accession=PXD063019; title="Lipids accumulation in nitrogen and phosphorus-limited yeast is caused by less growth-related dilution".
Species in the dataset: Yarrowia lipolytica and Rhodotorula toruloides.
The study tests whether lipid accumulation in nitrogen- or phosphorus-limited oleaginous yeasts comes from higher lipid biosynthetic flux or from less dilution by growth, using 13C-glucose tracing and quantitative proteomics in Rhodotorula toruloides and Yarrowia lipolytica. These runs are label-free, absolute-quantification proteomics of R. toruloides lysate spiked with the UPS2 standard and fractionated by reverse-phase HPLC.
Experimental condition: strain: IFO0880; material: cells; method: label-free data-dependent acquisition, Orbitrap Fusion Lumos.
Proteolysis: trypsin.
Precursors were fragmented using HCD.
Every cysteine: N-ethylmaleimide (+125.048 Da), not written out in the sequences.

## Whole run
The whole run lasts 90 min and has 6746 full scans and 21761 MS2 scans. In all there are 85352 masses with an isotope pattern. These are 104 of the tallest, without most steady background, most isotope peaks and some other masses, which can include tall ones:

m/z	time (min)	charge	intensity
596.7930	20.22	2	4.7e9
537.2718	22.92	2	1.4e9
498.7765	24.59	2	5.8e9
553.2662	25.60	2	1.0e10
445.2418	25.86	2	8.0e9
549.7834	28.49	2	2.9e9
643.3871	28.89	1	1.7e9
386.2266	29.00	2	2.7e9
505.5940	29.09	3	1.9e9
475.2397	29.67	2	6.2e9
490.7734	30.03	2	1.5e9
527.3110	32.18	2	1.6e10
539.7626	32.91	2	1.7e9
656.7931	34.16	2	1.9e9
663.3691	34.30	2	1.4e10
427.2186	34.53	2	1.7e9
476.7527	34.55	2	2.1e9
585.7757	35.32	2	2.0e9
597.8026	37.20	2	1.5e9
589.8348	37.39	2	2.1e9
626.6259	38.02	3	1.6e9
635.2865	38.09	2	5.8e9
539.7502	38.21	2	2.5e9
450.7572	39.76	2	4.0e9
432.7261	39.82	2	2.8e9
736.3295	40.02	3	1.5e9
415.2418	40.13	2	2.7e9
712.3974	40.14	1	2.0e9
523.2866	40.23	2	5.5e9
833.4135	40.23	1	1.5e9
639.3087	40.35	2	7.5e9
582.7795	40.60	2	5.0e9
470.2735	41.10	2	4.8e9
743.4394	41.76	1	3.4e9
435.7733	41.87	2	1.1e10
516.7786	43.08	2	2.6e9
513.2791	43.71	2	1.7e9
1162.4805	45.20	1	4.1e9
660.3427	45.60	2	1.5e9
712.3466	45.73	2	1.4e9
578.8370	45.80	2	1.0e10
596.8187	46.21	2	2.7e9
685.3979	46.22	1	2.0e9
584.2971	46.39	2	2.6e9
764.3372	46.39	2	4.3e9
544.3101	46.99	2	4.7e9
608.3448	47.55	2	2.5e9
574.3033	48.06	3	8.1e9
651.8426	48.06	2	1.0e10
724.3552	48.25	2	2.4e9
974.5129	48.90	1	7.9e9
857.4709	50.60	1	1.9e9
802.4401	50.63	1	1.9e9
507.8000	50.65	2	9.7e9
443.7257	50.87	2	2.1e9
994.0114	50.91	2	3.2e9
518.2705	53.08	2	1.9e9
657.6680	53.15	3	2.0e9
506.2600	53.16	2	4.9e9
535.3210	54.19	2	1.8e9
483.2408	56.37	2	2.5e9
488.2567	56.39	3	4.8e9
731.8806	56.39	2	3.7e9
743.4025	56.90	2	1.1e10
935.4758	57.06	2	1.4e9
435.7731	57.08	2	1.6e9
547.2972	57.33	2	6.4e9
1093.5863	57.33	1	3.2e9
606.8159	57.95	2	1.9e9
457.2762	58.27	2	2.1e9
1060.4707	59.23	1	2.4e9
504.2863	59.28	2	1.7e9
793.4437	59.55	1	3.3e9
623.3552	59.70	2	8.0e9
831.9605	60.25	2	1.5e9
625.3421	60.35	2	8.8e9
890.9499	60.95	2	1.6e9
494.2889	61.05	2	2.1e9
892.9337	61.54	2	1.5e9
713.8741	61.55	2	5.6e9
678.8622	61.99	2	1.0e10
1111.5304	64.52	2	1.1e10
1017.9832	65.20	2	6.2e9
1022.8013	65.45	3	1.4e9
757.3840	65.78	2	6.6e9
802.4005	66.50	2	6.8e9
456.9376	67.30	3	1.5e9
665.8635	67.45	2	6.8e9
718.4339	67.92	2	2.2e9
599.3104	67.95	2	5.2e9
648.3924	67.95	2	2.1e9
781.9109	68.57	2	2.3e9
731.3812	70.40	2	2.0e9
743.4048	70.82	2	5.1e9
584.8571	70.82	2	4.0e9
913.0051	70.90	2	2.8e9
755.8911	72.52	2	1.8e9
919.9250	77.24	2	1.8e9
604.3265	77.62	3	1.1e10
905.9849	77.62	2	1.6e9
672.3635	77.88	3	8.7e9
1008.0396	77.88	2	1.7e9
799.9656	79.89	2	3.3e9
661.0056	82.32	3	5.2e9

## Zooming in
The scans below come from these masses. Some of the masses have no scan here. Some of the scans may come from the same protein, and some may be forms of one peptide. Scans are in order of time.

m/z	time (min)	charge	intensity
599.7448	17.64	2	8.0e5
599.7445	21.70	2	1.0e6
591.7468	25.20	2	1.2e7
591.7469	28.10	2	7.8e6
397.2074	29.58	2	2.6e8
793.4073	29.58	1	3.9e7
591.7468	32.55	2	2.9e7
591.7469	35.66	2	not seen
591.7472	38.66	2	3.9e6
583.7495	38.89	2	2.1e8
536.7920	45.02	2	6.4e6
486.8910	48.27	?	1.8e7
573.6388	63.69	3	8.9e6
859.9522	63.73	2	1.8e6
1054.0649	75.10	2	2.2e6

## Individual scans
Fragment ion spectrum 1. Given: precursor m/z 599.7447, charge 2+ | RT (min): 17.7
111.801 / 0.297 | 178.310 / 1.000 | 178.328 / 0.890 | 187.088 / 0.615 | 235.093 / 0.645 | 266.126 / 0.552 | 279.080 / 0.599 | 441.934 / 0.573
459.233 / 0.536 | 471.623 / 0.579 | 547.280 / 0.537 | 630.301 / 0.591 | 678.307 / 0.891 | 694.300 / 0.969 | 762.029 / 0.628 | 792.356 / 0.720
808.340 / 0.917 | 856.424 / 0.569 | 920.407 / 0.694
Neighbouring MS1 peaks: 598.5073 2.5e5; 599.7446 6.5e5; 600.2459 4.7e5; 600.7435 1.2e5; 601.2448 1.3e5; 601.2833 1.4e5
Matched peaks:
mz,ion
678.307,y5
792.356,y6
920.407,y7
279.080,b2
Sequences that fit:
1. MM(+15.99)QNPMM(+15.99)QR (prob. 25%)
2. M(+15.99)MQNPMM(+15.99)QR (prob. 25%)
3. MM(+15.99)QNPM(+15.99)MQR (prob. 20%)
4. M(+15.99)MQNPM(+15.99)MQR (prob. 15%)
Too few site-determining ions to place the modification firmly.

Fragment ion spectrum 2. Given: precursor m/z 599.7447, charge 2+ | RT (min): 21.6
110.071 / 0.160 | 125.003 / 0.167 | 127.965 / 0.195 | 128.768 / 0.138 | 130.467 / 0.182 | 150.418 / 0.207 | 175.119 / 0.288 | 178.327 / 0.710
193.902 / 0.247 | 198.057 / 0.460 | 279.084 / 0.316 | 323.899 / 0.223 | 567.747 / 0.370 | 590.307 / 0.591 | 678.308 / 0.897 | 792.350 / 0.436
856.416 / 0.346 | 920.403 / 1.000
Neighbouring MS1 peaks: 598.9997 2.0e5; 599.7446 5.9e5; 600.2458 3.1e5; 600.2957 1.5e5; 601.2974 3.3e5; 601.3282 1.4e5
Matched peaks:
mz,ion
920.403,y7
678.308,y5
792.350,y6
567.747,parent-CH4SO++
856.416,y7-CH4SO
279.084,b2
175.119,y1
Sequences that fit:
1. M(+15.99)MQNPMM(+15.99)QR (prob. 30%)
2. M(+15.99)MQNPM(+15.99)MQR (prob. 25%)
3. MM(+15.99)QNPMM(+15.99)QR (prob. 20%)
4. MM(+15.99)QNPM(+15.99)MQR (prob. 20%)
Too few site-determining ions to place the modification firmly.

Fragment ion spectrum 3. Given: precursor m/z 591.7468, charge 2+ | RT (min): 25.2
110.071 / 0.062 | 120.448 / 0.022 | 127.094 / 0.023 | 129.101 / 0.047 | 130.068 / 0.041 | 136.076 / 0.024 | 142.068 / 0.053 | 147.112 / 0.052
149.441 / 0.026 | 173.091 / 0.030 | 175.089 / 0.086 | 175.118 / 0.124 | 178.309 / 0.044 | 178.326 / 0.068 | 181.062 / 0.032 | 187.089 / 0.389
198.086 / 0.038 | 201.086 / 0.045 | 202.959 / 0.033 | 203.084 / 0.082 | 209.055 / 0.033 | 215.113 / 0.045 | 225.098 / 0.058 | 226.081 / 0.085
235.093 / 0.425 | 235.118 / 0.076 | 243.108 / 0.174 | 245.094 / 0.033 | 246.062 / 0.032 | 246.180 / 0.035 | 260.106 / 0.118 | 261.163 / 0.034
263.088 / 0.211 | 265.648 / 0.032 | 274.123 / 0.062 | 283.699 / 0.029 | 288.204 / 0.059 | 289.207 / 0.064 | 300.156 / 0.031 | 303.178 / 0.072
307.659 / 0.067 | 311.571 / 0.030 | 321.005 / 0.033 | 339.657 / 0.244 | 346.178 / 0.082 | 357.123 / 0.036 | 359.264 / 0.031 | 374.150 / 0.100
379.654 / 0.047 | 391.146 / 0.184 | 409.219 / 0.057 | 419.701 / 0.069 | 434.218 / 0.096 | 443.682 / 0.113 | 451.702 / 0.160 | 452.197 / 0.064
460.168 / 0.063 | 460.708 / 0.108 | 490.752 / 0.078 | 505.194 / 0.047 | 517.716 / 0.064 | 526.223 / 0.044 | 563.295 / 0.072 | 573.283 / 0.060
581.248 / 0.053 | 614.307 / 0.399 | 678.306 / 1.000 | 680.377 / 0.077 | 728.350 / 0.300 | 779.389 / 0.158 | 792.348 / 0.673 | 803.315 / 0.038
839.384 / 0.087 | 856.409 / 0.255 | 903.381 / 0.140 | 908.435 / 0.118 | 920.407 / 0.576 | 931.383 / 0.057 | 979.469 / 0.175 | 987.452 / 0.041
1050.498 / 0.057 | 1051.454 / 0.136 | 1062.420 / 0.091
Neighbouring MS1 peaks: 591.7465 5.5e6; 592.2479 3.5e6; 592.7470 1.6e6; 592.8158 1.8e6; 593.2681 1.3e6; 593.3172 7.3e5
Matched peaks:
mz,ion
678.306,y5
792.348,y6
920.407,y7
235.093,a2
614.307,y5-CH4SO
728.350,y6-CH4SO
856.409,y7-CH4SO
339.657,y5++
263.088,b2
391.146,b3
243.108,QN internal
903.381,y7-NH3
1051.454,y8
175.118,y1
260.106,MQ internal
460.708,y7++
374.150,MQN internal
434.218,y3
303.178,y2
307.659,y5-CH4SO++
517.716,y8-NH3++
452.197,y7-NH3++
581.248,y4
505.194,b4
215.113,QN-CO internal
526.223,y8++
987.452,y8-CH4SO
245.094,PM(+15.99) internal
Sequences that fit:
1. MMQNPM(+15.99)MQR (prob. 95%)

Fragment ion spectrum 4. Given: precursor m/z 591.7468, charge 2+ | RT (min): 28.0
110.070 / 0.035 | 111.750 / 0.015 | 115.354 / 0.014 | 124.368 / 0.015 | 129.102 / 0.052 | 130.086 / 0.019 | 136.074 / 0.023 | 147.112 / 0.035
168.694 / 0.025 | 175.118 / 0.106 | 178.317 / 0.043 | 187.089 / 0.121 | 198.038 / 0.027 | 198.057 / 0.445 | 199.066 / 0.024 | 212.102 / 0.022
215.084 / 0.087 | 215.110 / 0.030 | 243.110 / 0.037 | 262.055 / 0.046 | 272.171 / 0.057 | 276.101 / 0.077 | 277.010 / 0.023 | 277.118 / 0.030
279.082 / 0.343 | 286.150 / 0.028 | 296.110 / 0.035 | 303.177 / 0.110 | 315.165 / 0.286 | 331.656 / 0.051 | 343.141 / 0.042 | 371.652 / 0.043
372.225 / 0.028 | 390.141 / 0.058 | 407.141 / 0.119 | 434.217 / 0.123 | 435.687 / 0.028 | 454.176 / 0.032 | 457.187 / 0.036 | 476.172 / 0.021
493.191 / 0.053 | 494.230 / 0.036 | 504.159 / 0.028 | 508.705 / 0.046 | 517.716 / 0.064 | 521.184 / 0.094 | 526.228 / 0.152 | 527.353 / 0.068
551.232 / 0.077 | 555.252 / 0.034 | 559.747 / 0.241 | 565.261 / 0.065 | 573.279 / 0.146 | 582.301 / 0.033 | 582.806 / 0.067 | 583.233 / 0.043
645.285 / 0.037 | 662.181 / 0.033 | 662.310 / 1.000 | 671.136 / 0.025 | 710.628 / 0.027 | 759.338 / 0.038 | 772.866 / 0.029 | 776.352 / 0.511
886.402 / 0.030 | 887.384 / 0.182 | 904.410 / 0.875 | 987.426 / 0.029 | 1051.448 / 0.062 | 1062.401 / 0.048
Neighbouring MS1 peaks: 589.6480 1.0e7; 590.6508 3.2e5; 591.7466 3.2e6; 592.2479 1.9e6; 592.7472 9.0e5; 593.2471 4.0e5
The same precursor as scan 3, but 3 min later. A modification may sit on another residue here, which would move the fragments between the two sites. Recurring here: scan 3's y1, y2, y3, y8 and y8++.
Matched peaks:
mz,ion
662.310,y5
904.410,y7
776.352,y6
279.082,b2
559.747,parent-CH4SO++
887.384,y7-NH3
526.228,y8++
434.217,y3
407.141,b3
303.177,y2
175.118,y1
521.184,b4
215.084,b2-CH4SO
276.101,M(+15.99)Q internal
565.261,y4
517.716,y8-NH3++
1051.448,y8
390.141,M(+15.99)QN internal
493.191,a4
331.656,y5++
583.233,parent-NH3++
343.141,b3-CH4SO
243.110,QN internal
645.285,y5-NH3
457.187,b4-CH4SO
494.230,y8-CH4SO++
504.159,b4-NH3
286.150,y2-NH3
212.102,NP internal
Sequences that fit:
1. MM(+15.99)QNPMMQR (prob. 99%)

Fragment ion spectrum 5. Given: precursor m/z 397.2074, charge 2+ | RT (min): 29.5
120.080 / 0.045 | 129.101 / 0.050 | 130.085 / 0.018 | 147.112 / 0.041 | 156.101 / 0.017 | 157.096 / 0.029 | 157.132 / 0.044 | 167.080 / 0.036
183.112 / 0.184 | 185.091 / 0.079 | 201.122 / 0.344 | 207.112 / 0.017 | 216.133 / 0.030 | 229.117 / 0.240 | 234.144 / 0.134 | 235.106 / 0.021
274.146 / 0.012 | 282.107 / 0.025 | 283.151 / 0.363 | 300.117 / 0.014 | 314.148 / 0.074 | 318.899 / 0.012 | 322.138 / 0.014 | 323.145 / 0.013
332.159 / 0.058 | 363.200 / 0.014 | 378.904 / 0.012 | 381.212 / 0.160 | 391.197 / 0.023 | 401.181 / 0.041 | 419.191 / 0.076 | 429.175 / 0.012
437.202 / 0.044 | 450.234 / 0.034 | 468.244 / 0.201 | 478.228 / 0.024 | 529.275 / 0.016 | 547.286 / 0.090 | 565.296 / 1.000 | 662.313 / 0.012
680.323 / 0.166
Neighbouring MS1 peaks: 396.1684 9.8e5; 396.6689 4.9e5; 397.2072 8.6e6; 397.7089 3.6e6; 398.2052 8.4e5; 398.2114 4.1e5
Matched peaks:
mz,ion
565.296,y5
283.151,y5++
201.122,a2
229.117,b2
468.244,y4
680.323,y6
381.212,y3
234.144,y2
547.286,y5-H2O
185.091,PS internal
419.191,PSFS internal
314.148,PSF-H2O internal
332.159,PSF internal
129.101,y1-H2O
120.080,F immonium
147.112,y1
167.080,PS-H2O internal
450.234,y4-H2O
216.133,y2-H2O
157.096,PS-CO internal
282.107,DPS-H2O internal
235.106,SF internal
130.085,y1-NH3
207.112,SF-CO internal
322.138,SFS internal
300.117,DPS internal
363.200,y3-H2O
662.313,y6-H2O
274.146,y5-H2O++
Sequences that fit:
1. IDPSFSK (prob. 98%)

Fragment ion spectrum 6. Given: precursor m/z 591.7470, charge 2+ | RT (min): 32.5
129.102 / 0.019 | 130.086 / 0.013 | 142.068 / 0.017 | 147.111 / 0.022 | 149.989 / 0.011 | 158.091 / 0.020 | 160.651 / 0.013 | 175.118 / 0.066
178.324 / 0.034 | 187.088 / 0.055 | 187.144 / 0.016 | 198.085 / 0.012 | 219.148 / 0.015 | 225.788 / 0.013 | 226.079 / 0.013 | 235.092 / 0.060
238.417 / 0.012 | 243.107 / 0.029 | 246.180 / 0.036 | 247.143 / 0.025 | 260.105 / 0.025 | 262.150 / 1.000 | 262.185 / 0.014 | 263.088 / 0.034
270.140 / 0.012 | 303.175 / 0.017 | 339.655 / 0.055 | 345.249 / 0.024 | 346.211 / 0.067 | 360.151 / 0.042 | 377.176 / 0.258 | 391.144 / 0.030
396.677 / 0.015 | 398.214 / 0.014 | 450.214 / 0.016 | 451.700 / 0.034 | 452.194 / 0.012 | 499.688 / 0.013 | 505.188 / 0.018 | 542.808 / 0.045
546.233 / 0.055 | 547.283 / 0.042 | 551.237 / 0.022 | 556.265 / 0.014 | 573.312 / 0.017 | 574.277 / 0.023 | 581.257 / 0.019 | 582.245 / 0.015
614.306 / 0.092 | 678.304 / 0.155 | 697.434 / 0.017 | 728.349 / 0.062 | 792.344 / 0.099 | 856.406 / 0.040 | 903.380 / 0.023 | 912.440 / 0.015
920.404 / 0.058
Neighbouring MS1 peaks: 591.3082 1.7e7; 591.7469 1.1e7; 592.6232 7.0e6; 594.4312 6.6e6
Same precursor as scan 3, but 7 min later. A modification may sit on another residue here, which would move the fragments between the two sites. The peaks in common include that scan's b4, y1, y2, y4, y5, y5++, y6 and y7.
Matched peaks:
mz,ion
678.304,y5
792.344,y6
614.306,y5-CH4SO
175.118,y1
728.349,y6-CH4SO
235.092,a2
920.404,y7
339.655,y5++
856.406,y7-CH4SO
263.088,b2
391.144,b3
903.380,y7-NH3
158.091,y1-NH3
581.257,y4
505.188,b4
303.175,y2
450.214,y3
396.677,y6++
452.194,y7-NH3++
Sequences that fit:
1. MMQNPMM(+15.99)QR (prob. 80%)
2. MMQNPM(+15.99)MQR (prob. 20%)
Too few site-determining ions to place the modification firmly.

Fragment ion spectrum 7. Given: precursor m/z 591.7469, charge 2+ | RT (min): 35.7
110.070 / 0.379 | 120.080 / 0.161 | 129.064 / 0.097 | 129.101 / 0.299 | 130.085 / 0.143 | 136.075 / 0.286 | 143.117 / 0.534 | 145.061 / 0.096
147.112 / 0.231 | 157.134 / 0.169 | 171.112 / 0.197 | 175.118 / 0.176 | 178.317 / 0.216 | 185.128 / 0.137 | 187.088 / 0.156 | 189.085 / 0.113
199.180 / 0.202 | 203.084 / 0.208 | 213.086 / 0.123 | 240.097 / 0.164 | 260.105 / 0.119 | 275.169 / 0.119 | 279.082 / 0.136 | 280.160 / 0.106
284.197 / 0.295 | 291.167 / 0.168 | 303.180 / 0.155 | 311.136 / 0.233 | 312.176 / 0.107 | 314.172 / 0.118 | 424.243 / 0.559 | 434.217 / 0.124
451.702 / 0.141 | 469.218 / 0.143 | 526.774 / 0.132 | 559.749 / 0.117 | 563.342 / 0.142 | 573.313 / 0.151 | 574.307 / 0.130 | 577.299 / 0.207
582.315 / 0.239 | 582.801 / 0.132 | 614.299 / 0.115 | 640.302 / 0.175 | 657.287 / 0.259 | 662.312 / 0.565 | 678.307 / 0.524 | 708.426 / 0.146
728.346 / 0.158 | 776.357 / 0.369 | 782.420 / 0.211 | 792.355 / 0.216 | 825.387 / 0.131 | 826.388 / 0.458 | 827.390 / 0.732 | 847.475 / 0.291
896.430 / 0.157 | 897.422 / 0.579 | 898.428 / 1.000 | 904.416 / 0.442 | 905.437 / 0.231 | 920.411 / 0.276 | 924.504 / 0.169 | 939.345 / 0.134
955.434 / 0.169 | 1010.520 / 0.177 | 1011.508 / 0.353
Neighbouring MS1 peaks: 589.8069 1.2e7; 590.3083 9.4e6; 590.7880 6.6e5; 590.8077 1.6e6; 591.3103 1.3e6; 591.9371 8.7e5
Same precursor as scan 3, but 10 min later. A modification may sit on another residue here, which would move the fragments between the two sites. Recurring here: scan 3's y1, y2 and y3.
Matched peaks:
mz,ion
662.312,y5
904.416,y7
776.357,y6
175.118,y1
303.180,y2
279.082,b2
434.217,y3
559.749,parent-CH4SO++
Sequences that fit:
1. M(+15.99)MQNPMMQR (prob. 60%)
2. MM(+15.99)QNPMMQR (prob. 30%)
Too few site-determining ions to place the modification firmly.

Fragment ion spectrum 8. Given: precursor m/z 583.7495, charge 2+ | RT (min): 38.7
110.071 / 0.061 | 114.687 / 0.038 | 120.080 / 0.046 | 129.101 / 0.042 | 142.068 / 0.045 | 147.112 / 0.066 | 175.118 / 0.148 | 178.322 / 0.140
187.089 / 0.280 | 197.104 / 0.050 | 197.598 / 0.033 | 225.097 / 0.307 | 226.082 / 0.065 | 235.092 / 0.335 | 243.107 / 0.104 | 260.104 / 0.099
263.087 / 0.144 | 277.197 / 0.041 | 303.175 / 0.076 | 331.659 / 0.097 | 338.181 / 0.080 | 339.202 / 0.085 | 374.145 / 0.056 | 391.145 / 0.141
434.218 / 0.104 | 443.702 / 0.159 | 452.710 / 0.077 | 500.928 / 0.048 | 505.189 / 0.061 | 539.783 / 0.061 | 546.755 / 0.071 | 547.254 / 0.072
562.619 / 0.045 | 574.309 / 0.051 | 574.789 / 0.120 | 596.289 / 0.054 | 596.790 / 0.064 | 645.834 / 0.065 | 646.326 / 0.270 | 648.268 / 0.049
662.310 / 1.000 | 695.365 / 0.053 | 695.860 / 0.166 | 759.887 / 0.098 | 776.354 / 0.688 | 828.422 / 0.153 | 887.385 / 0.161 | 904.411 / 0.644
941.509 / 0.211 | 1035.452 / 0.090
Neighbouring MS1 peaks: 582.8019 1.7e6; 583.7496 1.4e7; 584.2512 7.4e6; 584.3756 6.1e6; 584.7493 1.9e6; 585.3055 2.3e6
Against scan 3, this peptide measures about 15.99 Da lighter. The peaks in common include scan 3's b2, b3, b4, y1, y2 and y3. Shifted by that mass, divided by the ion's charge: that scan's y5 to 662.310, y5++ to 331.659, y6 to 776.354, y7 to 904.411, y7++ to 452.710.
Matched peaks:
mz,ion
662.310,y5
776.354,y6
904.411,y7
235.092,a2
887.385,y7-NH3
175.118,y1
263.087,b2
391.145,b3
243.107,QN internal
434.218,y3
260.104,MQ internal
331.659,y5++
1035.452,y8
452.710,y7++
303.175,y2
505.189,b4
Sequences that fit:
1. MMQNPMMQR (prob. 99%)

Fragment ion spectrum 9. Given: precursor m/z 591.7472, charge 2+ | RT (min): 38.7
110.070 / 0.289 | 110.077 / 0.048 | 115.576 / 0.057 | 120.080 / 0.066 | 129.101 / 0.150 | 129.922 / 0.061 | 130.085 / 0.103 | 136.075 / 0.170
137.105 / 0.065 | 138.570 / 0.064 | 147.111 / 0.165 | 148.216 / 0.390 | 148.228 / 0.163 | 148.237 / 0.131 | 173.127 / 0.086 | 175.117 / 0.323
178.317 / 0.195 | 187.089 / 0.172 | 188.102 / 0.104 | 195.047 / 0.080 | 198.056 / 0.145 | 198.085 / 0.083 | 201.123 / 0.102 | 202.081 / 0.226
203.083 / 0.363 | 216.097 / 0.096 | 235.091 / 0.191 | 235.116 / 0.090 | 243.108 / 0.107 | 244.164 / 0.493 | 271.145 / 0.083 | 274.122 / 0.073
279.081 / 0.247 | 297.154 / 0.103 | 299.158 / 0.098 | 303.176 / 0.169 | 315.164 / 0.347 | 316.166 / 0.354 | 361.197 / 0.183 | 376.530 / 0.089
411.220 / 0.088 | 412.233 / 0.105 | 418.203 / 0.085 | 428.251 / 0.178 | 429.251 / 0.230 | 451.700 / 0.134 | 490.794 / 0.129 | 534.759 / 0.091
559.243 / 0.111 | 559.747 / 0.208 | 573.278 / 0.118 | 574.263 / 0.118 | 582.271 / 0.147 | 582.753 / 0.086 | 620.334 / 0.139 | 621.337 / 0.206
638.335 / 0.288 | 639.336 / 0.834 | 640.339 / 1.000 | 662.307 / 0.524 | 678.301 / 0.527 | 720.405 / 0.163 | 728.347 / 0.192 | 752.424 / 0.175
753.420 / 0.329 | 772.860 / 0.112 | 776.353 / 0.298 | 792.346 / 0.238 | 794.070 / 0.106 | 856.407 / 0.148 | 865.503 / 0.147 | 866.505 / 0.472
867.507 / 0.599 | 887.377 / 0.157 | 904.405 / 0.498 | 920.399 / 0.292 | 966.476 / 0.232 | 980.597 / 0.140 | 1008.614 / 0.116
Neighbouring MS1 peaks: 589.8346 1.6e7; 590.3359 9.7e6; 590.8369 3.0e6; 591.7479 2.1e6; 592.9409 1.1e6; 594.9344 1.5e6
Same precursor as scan 4, but 11 min later. A modification may sit on another residue here, which would move the fragments between the two sites. The peaks in common include that scan's b2, y1, y2, y5, y6 and y7.
Matched peaks:
mz,ion
662.307,y5
904.405,y7
175.117,y1
776.353,y6
279.081,b2
559.747,parent-CH4SO++
303.176,y2
887.377,y7-NH3
Sequences that fit:
1. M(+15.99)MQNPMMQR (prob. 55%)
2. MM(+15.99)QNPMMQR (prob. 35%)
Too few site-determining ions to place the modification firmly.

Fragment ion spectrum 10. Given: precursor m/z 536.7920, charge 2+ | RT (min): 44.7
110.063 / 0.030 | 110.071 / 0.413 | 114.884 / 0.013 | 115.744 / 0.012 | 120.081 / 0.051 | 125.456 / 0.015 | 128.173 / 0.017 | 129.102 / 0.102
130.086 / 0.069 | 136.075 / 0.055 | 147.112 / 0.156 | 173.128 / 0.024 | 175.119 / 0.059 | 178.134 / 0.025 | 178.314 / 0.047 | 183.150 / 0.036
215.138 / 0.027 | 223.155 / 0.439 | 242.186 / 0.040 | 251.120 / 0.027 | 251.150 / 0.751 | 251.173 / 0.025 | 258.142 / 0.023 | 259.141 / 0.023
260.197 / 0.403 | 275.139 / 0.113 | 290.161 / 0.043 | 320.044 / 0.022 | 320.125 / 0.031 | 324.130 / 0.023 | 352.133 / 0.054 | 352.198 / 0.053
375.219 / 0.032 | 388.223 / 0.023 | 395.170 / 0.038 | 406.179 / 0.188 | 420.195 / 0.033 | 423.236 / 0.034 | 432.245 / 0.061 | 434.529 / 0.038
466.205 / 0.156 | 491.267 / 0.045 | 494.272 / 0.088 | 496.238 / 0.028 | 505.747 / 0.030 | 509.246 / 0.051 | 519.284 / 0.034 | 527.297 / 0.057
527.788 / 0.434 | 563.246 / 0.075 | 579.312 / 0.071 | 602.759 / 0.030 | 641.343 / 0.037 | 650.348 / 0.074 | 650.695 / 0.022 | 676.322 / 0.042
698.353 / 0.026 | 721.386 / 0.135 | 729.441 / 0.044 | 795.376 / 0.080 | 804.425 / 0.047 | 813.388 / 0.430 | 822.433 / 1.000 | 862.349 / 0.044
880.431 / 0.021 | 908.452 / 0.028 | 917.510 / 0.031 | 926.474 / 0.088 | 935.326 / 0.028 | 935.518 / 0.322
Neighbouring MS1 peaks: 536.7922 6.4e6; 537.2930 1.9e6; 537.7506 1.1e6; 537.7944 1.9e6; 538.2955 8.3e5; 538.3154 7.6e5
Matched peaks:
mz,ion
822.433,y8
251.150,b2
223.155,a2
527.788,parent-H2O++
813.388,b8
110.071,H immonium
260.197,y2
935.518,y9
147.112,y1
721.386,y7
129.102,y1-H2O
494.272,b5
926.474,b9
795.376,b8-H2O
650.348,y6
579.312,y5
130.086,y1-NH3
432.245,y4
352.198,b3
120.081,F immonium
804.425,y8-H2O
290.161,y5++
242.186,y2-H2O
641.343,b6
423.236,b4
375.219,y3
320.125,FGD internal
917.510,y9-H2O
215.138,LT internal
Sequences that fit:
1. HLTAAFGDLK (prob. 99%)

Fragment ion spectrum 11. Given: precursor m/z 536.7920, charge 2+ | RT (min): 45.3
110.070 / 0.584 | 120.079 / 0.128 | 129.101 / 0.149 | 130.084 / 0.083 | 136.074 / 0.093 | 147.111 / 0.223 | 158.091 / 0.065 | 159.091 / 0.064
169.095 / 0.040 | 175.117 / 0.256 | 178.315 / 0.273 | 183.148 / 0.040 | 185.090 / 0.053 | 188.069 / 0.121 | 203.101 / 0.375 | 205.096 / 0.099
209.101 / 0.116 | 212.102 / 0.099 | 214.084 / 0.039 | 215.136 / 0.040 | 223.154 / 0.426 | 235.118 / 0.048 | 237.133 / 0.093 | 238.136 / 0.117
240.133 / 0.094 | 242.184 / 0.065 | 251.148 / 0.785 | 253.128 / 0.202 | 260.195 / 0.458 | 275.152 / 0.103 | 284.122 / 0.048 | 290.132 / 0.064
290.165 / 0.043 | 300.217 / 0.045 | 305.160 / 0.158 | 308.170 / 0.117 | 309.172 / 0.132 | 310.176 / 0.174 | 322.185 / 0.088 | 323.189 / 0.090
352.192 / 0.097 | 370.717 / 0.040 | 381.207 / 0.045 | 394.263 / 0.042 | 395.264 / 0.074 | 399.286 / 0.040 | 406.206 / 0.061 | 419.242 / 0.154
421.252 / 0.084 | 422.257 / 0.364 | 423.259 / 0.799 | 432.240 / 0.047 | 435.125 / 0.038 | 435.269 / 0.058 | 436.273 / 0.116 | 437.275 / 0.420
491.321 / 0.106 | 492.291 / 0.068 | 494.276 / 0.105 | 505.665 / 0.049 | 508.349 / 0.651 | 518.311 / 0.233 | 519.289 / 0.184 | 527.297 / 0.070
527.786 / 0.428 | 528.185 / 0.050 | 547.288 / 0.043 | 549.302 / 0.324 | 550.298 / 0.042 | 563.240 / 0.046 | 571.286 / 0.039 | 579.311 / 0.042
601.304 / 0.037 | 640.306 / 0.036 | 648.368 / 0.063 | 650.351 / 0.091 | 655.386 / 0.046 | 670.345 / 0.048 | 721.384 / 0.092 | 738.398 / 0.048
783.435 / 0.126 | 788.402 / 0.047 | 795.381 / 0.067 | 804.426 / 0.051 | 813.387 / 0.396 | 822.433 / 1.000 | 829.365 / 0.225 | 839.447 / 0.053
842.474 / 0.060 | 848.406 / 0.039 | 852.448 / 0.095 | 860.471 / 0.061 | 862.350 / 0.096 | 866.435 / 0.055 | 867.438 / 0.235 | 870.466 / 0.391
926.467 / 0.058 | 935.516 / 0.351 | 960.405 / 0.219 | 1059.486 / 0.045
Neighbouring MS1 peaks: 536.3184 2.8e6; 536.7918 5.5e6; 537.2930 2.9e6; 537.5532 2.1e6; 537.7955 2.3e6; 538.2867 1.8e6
The same precursor as scan 10. Shared peaks include that scan's y2, y4, y5, y5++, y6, y7, y8 and y9.
Matched peaks:
mz,ion
822.433,y8
251.148,b2
110.070,H immonium
260.195,y2
527.786,parent-H2O++
223.154,a2
813.387,b8
935.516,y9
147.111,y1
129.101,y1-H2O
120.079,F immonium
494.276,b5
352.192,b3
721.384,y7
650.351,y6
130.084,y1-NH3
795.381,b8-H2O
242.184,y2-H2O
926.467,b9
804.426,y8-H2O
432.240,y4
290.165,y5++
579.311,y5
Sequences that fit:
1. HLTAAFGDLK (prob. 99%)

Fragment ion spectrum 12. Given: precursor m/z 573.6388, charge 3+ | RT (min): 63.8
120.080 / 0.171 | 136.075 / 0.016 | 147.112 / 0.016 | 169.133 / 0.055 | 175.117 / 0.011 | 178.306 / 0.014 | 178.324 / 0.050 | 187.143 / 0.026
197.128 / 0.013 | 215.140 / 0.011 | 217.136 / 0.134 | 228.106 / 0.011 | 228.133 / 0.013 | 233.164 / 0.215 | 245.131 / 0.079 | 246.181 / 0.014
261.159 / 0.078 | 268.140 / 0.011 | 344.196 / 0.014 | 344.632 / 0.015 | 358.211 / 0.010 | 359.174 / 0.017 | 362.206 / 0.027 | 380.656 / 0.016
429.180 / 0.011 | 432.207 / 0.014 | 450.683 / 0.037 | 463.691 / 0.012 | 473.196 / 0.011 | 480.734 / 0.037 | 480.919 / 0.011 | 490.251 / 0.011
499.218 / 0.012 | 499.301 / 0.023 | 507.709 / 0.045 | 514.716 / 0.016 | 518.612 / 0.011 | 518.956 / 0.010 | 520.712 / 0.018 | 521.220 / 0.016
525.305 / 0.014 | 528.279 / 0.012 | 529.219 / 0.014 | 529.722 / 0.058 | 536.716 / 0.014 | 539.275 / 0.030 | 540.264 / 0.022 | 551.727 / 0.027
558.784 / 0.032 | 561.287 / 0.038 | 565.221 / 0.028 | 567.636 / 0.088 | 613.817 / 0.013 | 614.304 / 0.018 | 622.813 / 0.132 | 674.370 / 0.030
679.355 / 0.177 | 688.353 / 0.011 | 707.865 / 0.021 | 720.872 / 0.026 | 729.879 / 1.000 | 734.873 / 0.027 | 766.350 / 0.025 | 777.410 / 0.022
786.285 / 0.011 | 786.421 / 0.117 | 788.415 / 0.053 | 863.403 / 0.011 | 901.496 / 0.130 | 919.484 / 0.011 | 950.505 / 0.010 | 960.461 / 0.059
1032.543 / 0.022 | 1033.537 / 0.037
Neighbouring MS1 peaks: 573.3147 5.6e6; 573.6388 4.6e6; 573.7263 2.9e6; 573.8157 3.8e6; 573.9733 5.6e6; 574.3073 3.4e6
Matched peaks:
mz,ion
729.879,y12++
233.164,a2
679.355,y11++
120.080,F immonium
622.813,y10++
786.421,y13++
567.636,parent-H2O+++
261.159,b2
960.461,y8
480.734,y8++
558.784,y9++
362.206,b3
187.143,LT-CO internal
720.872,y12-H2O++
766.350,y6
499.301,TLQR internal
777.410,y13-H2O++
540.264,y4
614.304,y10-NH3++
344.196,b3-H2O
432.207,y7++
197.128,LT-H2O internal
175.117,y1
863.403,y7
215.140,LT internal
Sequences that fit:
1. FLTLQRPPPEMSFR (prob. 99%)
Probably mixed in: IMLNLAEDVK (2+, m/z 573.31): y1 147.112, b2 245.131, y2 246.181, y4 490.251, y5 561.287, y6 674.370, y7 788.415, y8 901.496, y9 1032.543

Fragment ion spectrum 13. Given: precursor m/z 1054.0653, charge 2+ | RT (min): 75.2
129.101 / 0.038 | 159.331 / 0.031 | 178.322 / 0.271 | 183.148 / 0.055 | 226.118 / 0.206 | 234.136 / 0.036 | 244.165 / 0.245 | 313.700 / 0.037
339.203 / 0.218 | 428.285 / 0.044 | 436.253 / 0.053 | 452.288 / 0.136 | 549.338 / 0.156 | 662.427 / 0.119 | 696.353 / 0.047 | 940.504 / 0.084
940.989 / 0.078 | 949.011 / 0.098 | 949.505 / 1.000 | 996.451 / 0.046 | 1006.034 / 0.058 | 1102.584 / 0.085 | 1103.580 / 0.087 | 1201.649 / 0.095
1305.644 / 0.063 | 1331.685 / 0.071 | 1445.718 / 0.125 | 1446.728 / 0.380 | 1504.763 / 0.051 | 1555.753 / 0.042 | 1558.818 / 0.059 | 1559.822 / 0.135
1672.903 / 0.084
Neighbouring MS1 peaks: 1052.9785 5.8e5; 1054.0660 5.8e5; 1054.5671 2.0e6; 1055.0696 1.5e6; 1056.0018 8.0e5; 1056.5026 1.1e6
Matched peaks:
mz,ion
1446.728,b14-NH3
244.165,y2
339.203,LPQ internal
549.338,b5
452.288,LPQL internal
1445.718,y14
662.427,b6
949.011,y18++
1201.649,y12
1103.580,y11 iso1
1102.584,y11
940.504,y18-NH3++
1558.818,y15
183.148,a2
436.253,b4
428.285,y4
129.101,y1-H2O
Sequences that fit:
1. PLPQLLDEVAAQTSTDALPK (prob. 90%)

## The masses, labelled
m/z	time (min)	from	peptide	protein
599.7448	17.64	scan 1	MM(+15.99)QNPMM(+15.99)QR (site uncertain)	BY PROTMAP: gi|472581914|gb|EMS19622.1| tetratricopeptide repeat containing protein [Rhodosporidium toruloides NP11] gi|647394959|emb|CDR36195.1| RHTO0S01e16336g1_1 [Rhodosporidium toruloides] (A0A0K3CCJ5)
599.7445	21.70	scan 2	M(+15.99)MQNPMM(+15.99)QR (site uncertain)	BY PROTMAP: gi|472581914|gb|EMS19622.1| tetratricopeptide repeat containing protein [Rhodosporidium toruloides NP11] gi|647394959|emb|CDR36195.1| RHTO0S01e16336g1_1 [Rhodosporidium toruloides] (A0A0K3CCJ5)
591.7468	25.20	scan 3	MMQNPM(+15.99)MQR	BY PROTMAP: gi|472581914|gb|EMS19622.1| tetratricopeptide repeat containing protein [Rhodosporidium toruloides NP11] gi|647394959|emb|CDR36195.1| RHTO0S01e16336g1_1 [Rhodosporidium toruloides] (A0A0K3CCJ5)
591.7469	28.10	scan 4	MM(+15.99)QNPMMQR	BY PROTMAP: gi|472581914|gb|EMS19622.1| tetratricopeptide repeat containing protein [Rhodosporidium toruloides NP11] gi|647394959|emb|CDR36195.1| RHTO0S01e16336g1_1 [Rhodosporidium toruloides] (A0A0K3CCJ5)
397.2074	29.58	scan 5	IDPSFSK	BY PROTMAP: gi|472581914|gb|EMS19622.1| tetratricopeptide repeat containing protein [Rhodosporidium toruloides NP11] gi|647394959|emb|CDR36195.1| RHTO0S01e16336g1_1 [Rhodosporidium toruloides] (A0A0K3CCJ5)
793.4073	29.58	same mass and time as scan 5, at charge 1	IDPSFSK	BY PROTMAP: gi|472581914|gb|EMS19622.1| tetratricopeptide repeat containing protein [Rhodosporidium toruloides NP11] gi|647394959|emb|CDR36195.1| RHTO0S01e16336g1_1 [Rhodosporidium toruloides] (A0A0K3CCJ5)
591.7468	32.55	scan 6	MMQNPMM(+15.99)QR (site uncertain)	BY PROTMAP: gi|472581914|gb|EMS19622.1| tetratricopeptide repeat containing protein [Rhodosporidium toruloides NP11] gi|647394959|emb|CDR36195.1| RHTO0S01e16336g1_1 [Rhodosporidium toruloides] (A0A0K3CCJ5)
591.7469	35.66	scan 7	M(+15.99)MQNPMMQR (site uncertain)	BY PROTMAP: gi|472581914|gb|EMS19622.1| tetratricopeptide repeat containing protein [Rhodosporidium toruloides NP11] gi|647394959|emb|CDR36195.1| RHTO0S01e16336g1_1 [Rhodosporidium toruloides] (A0A0K3CCJ5)
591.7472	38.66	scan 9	M(+15.99)MQNPMMQR (site uncertain)	BY PROTMAP: gi|472581914|gb|EMS19622.1| tetratricopeptide repeat containing protein [Rhodosporidium toruloides NP11] gi|647394959|emb|CDR36195.1| RHTO0S01e16336g1_1 [Rhodosporidium toruloides] (A0A0K3CCJ5)
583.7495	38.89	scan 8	MMQNPMMQR	BY PROTMAP: gi|472581914|gb|EMS19622.1| tetratricopeptide repeat containing protein [Rhodosporidium toruloides NP11] gi|647394959|emb|CDR36195.1| RHTO0S01e16336g1_1 [Rhodosporidium toruloides] (A0A0K3CCJ5)
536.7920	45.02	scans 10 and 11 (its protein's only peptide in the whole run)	HLTAAFGDLK	BY PROTMAP: gi|472587283|gb|EMS24782.1| prefoldin subunit 5 [Rhodosporidium toruloides NP11] gi|647401210|emb|CDR47292.1| RHTO0S14e01728g1_1 [Rhodosporidium toruloides] (A0A0K3CEB7) (rests on one peptide)
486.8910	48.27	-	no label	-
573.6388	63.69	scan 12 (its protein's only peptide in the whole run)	FLTLQRPPPEMSFR	Translation initiation factor eIF2B subunit alpha (A0A0K3CHT7) (rests on one peptide)
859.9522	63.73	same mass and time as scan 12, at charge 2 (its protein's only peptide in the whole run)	FLTLQRPPPEMSFR	Translation initiation factor eIF2B subunit alpha (A0A0K3CHT7) (rests on one peptide)
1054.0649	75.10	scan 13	PLPQLLDEVAAQTSTDALPK	BY PROTMAP: gi|472581914|gb|EMS19622.1| tetratricopeptide repeat containing protein [Rhodosporidium toruloides NP11] gi|647394959|emb|CDR36195.1| RHTO0S01e16336g1_1 [Rhodosporidium toruloides] (A0A0K3CCJ5)

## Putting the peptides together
- Scans 1, 2, 3, 4, 5, 6, 7, 8, 9 and 13: 3 peptides of BY PROTMAP: gi|472581914|gb|EMS19622.1| tetratricopeptide repeat containing protein [Rhodosporidium toruloides NP11] gi|647394959|emb|CDR36195.1| RHTO0S01e16336g1_1 [Rhodosporidium toruloides] (FGENESH: predicted gene_1.747, A0A0K3CCJ5). These scans cover residues 64-83, 156-162 and 281-289 of its 345 residues.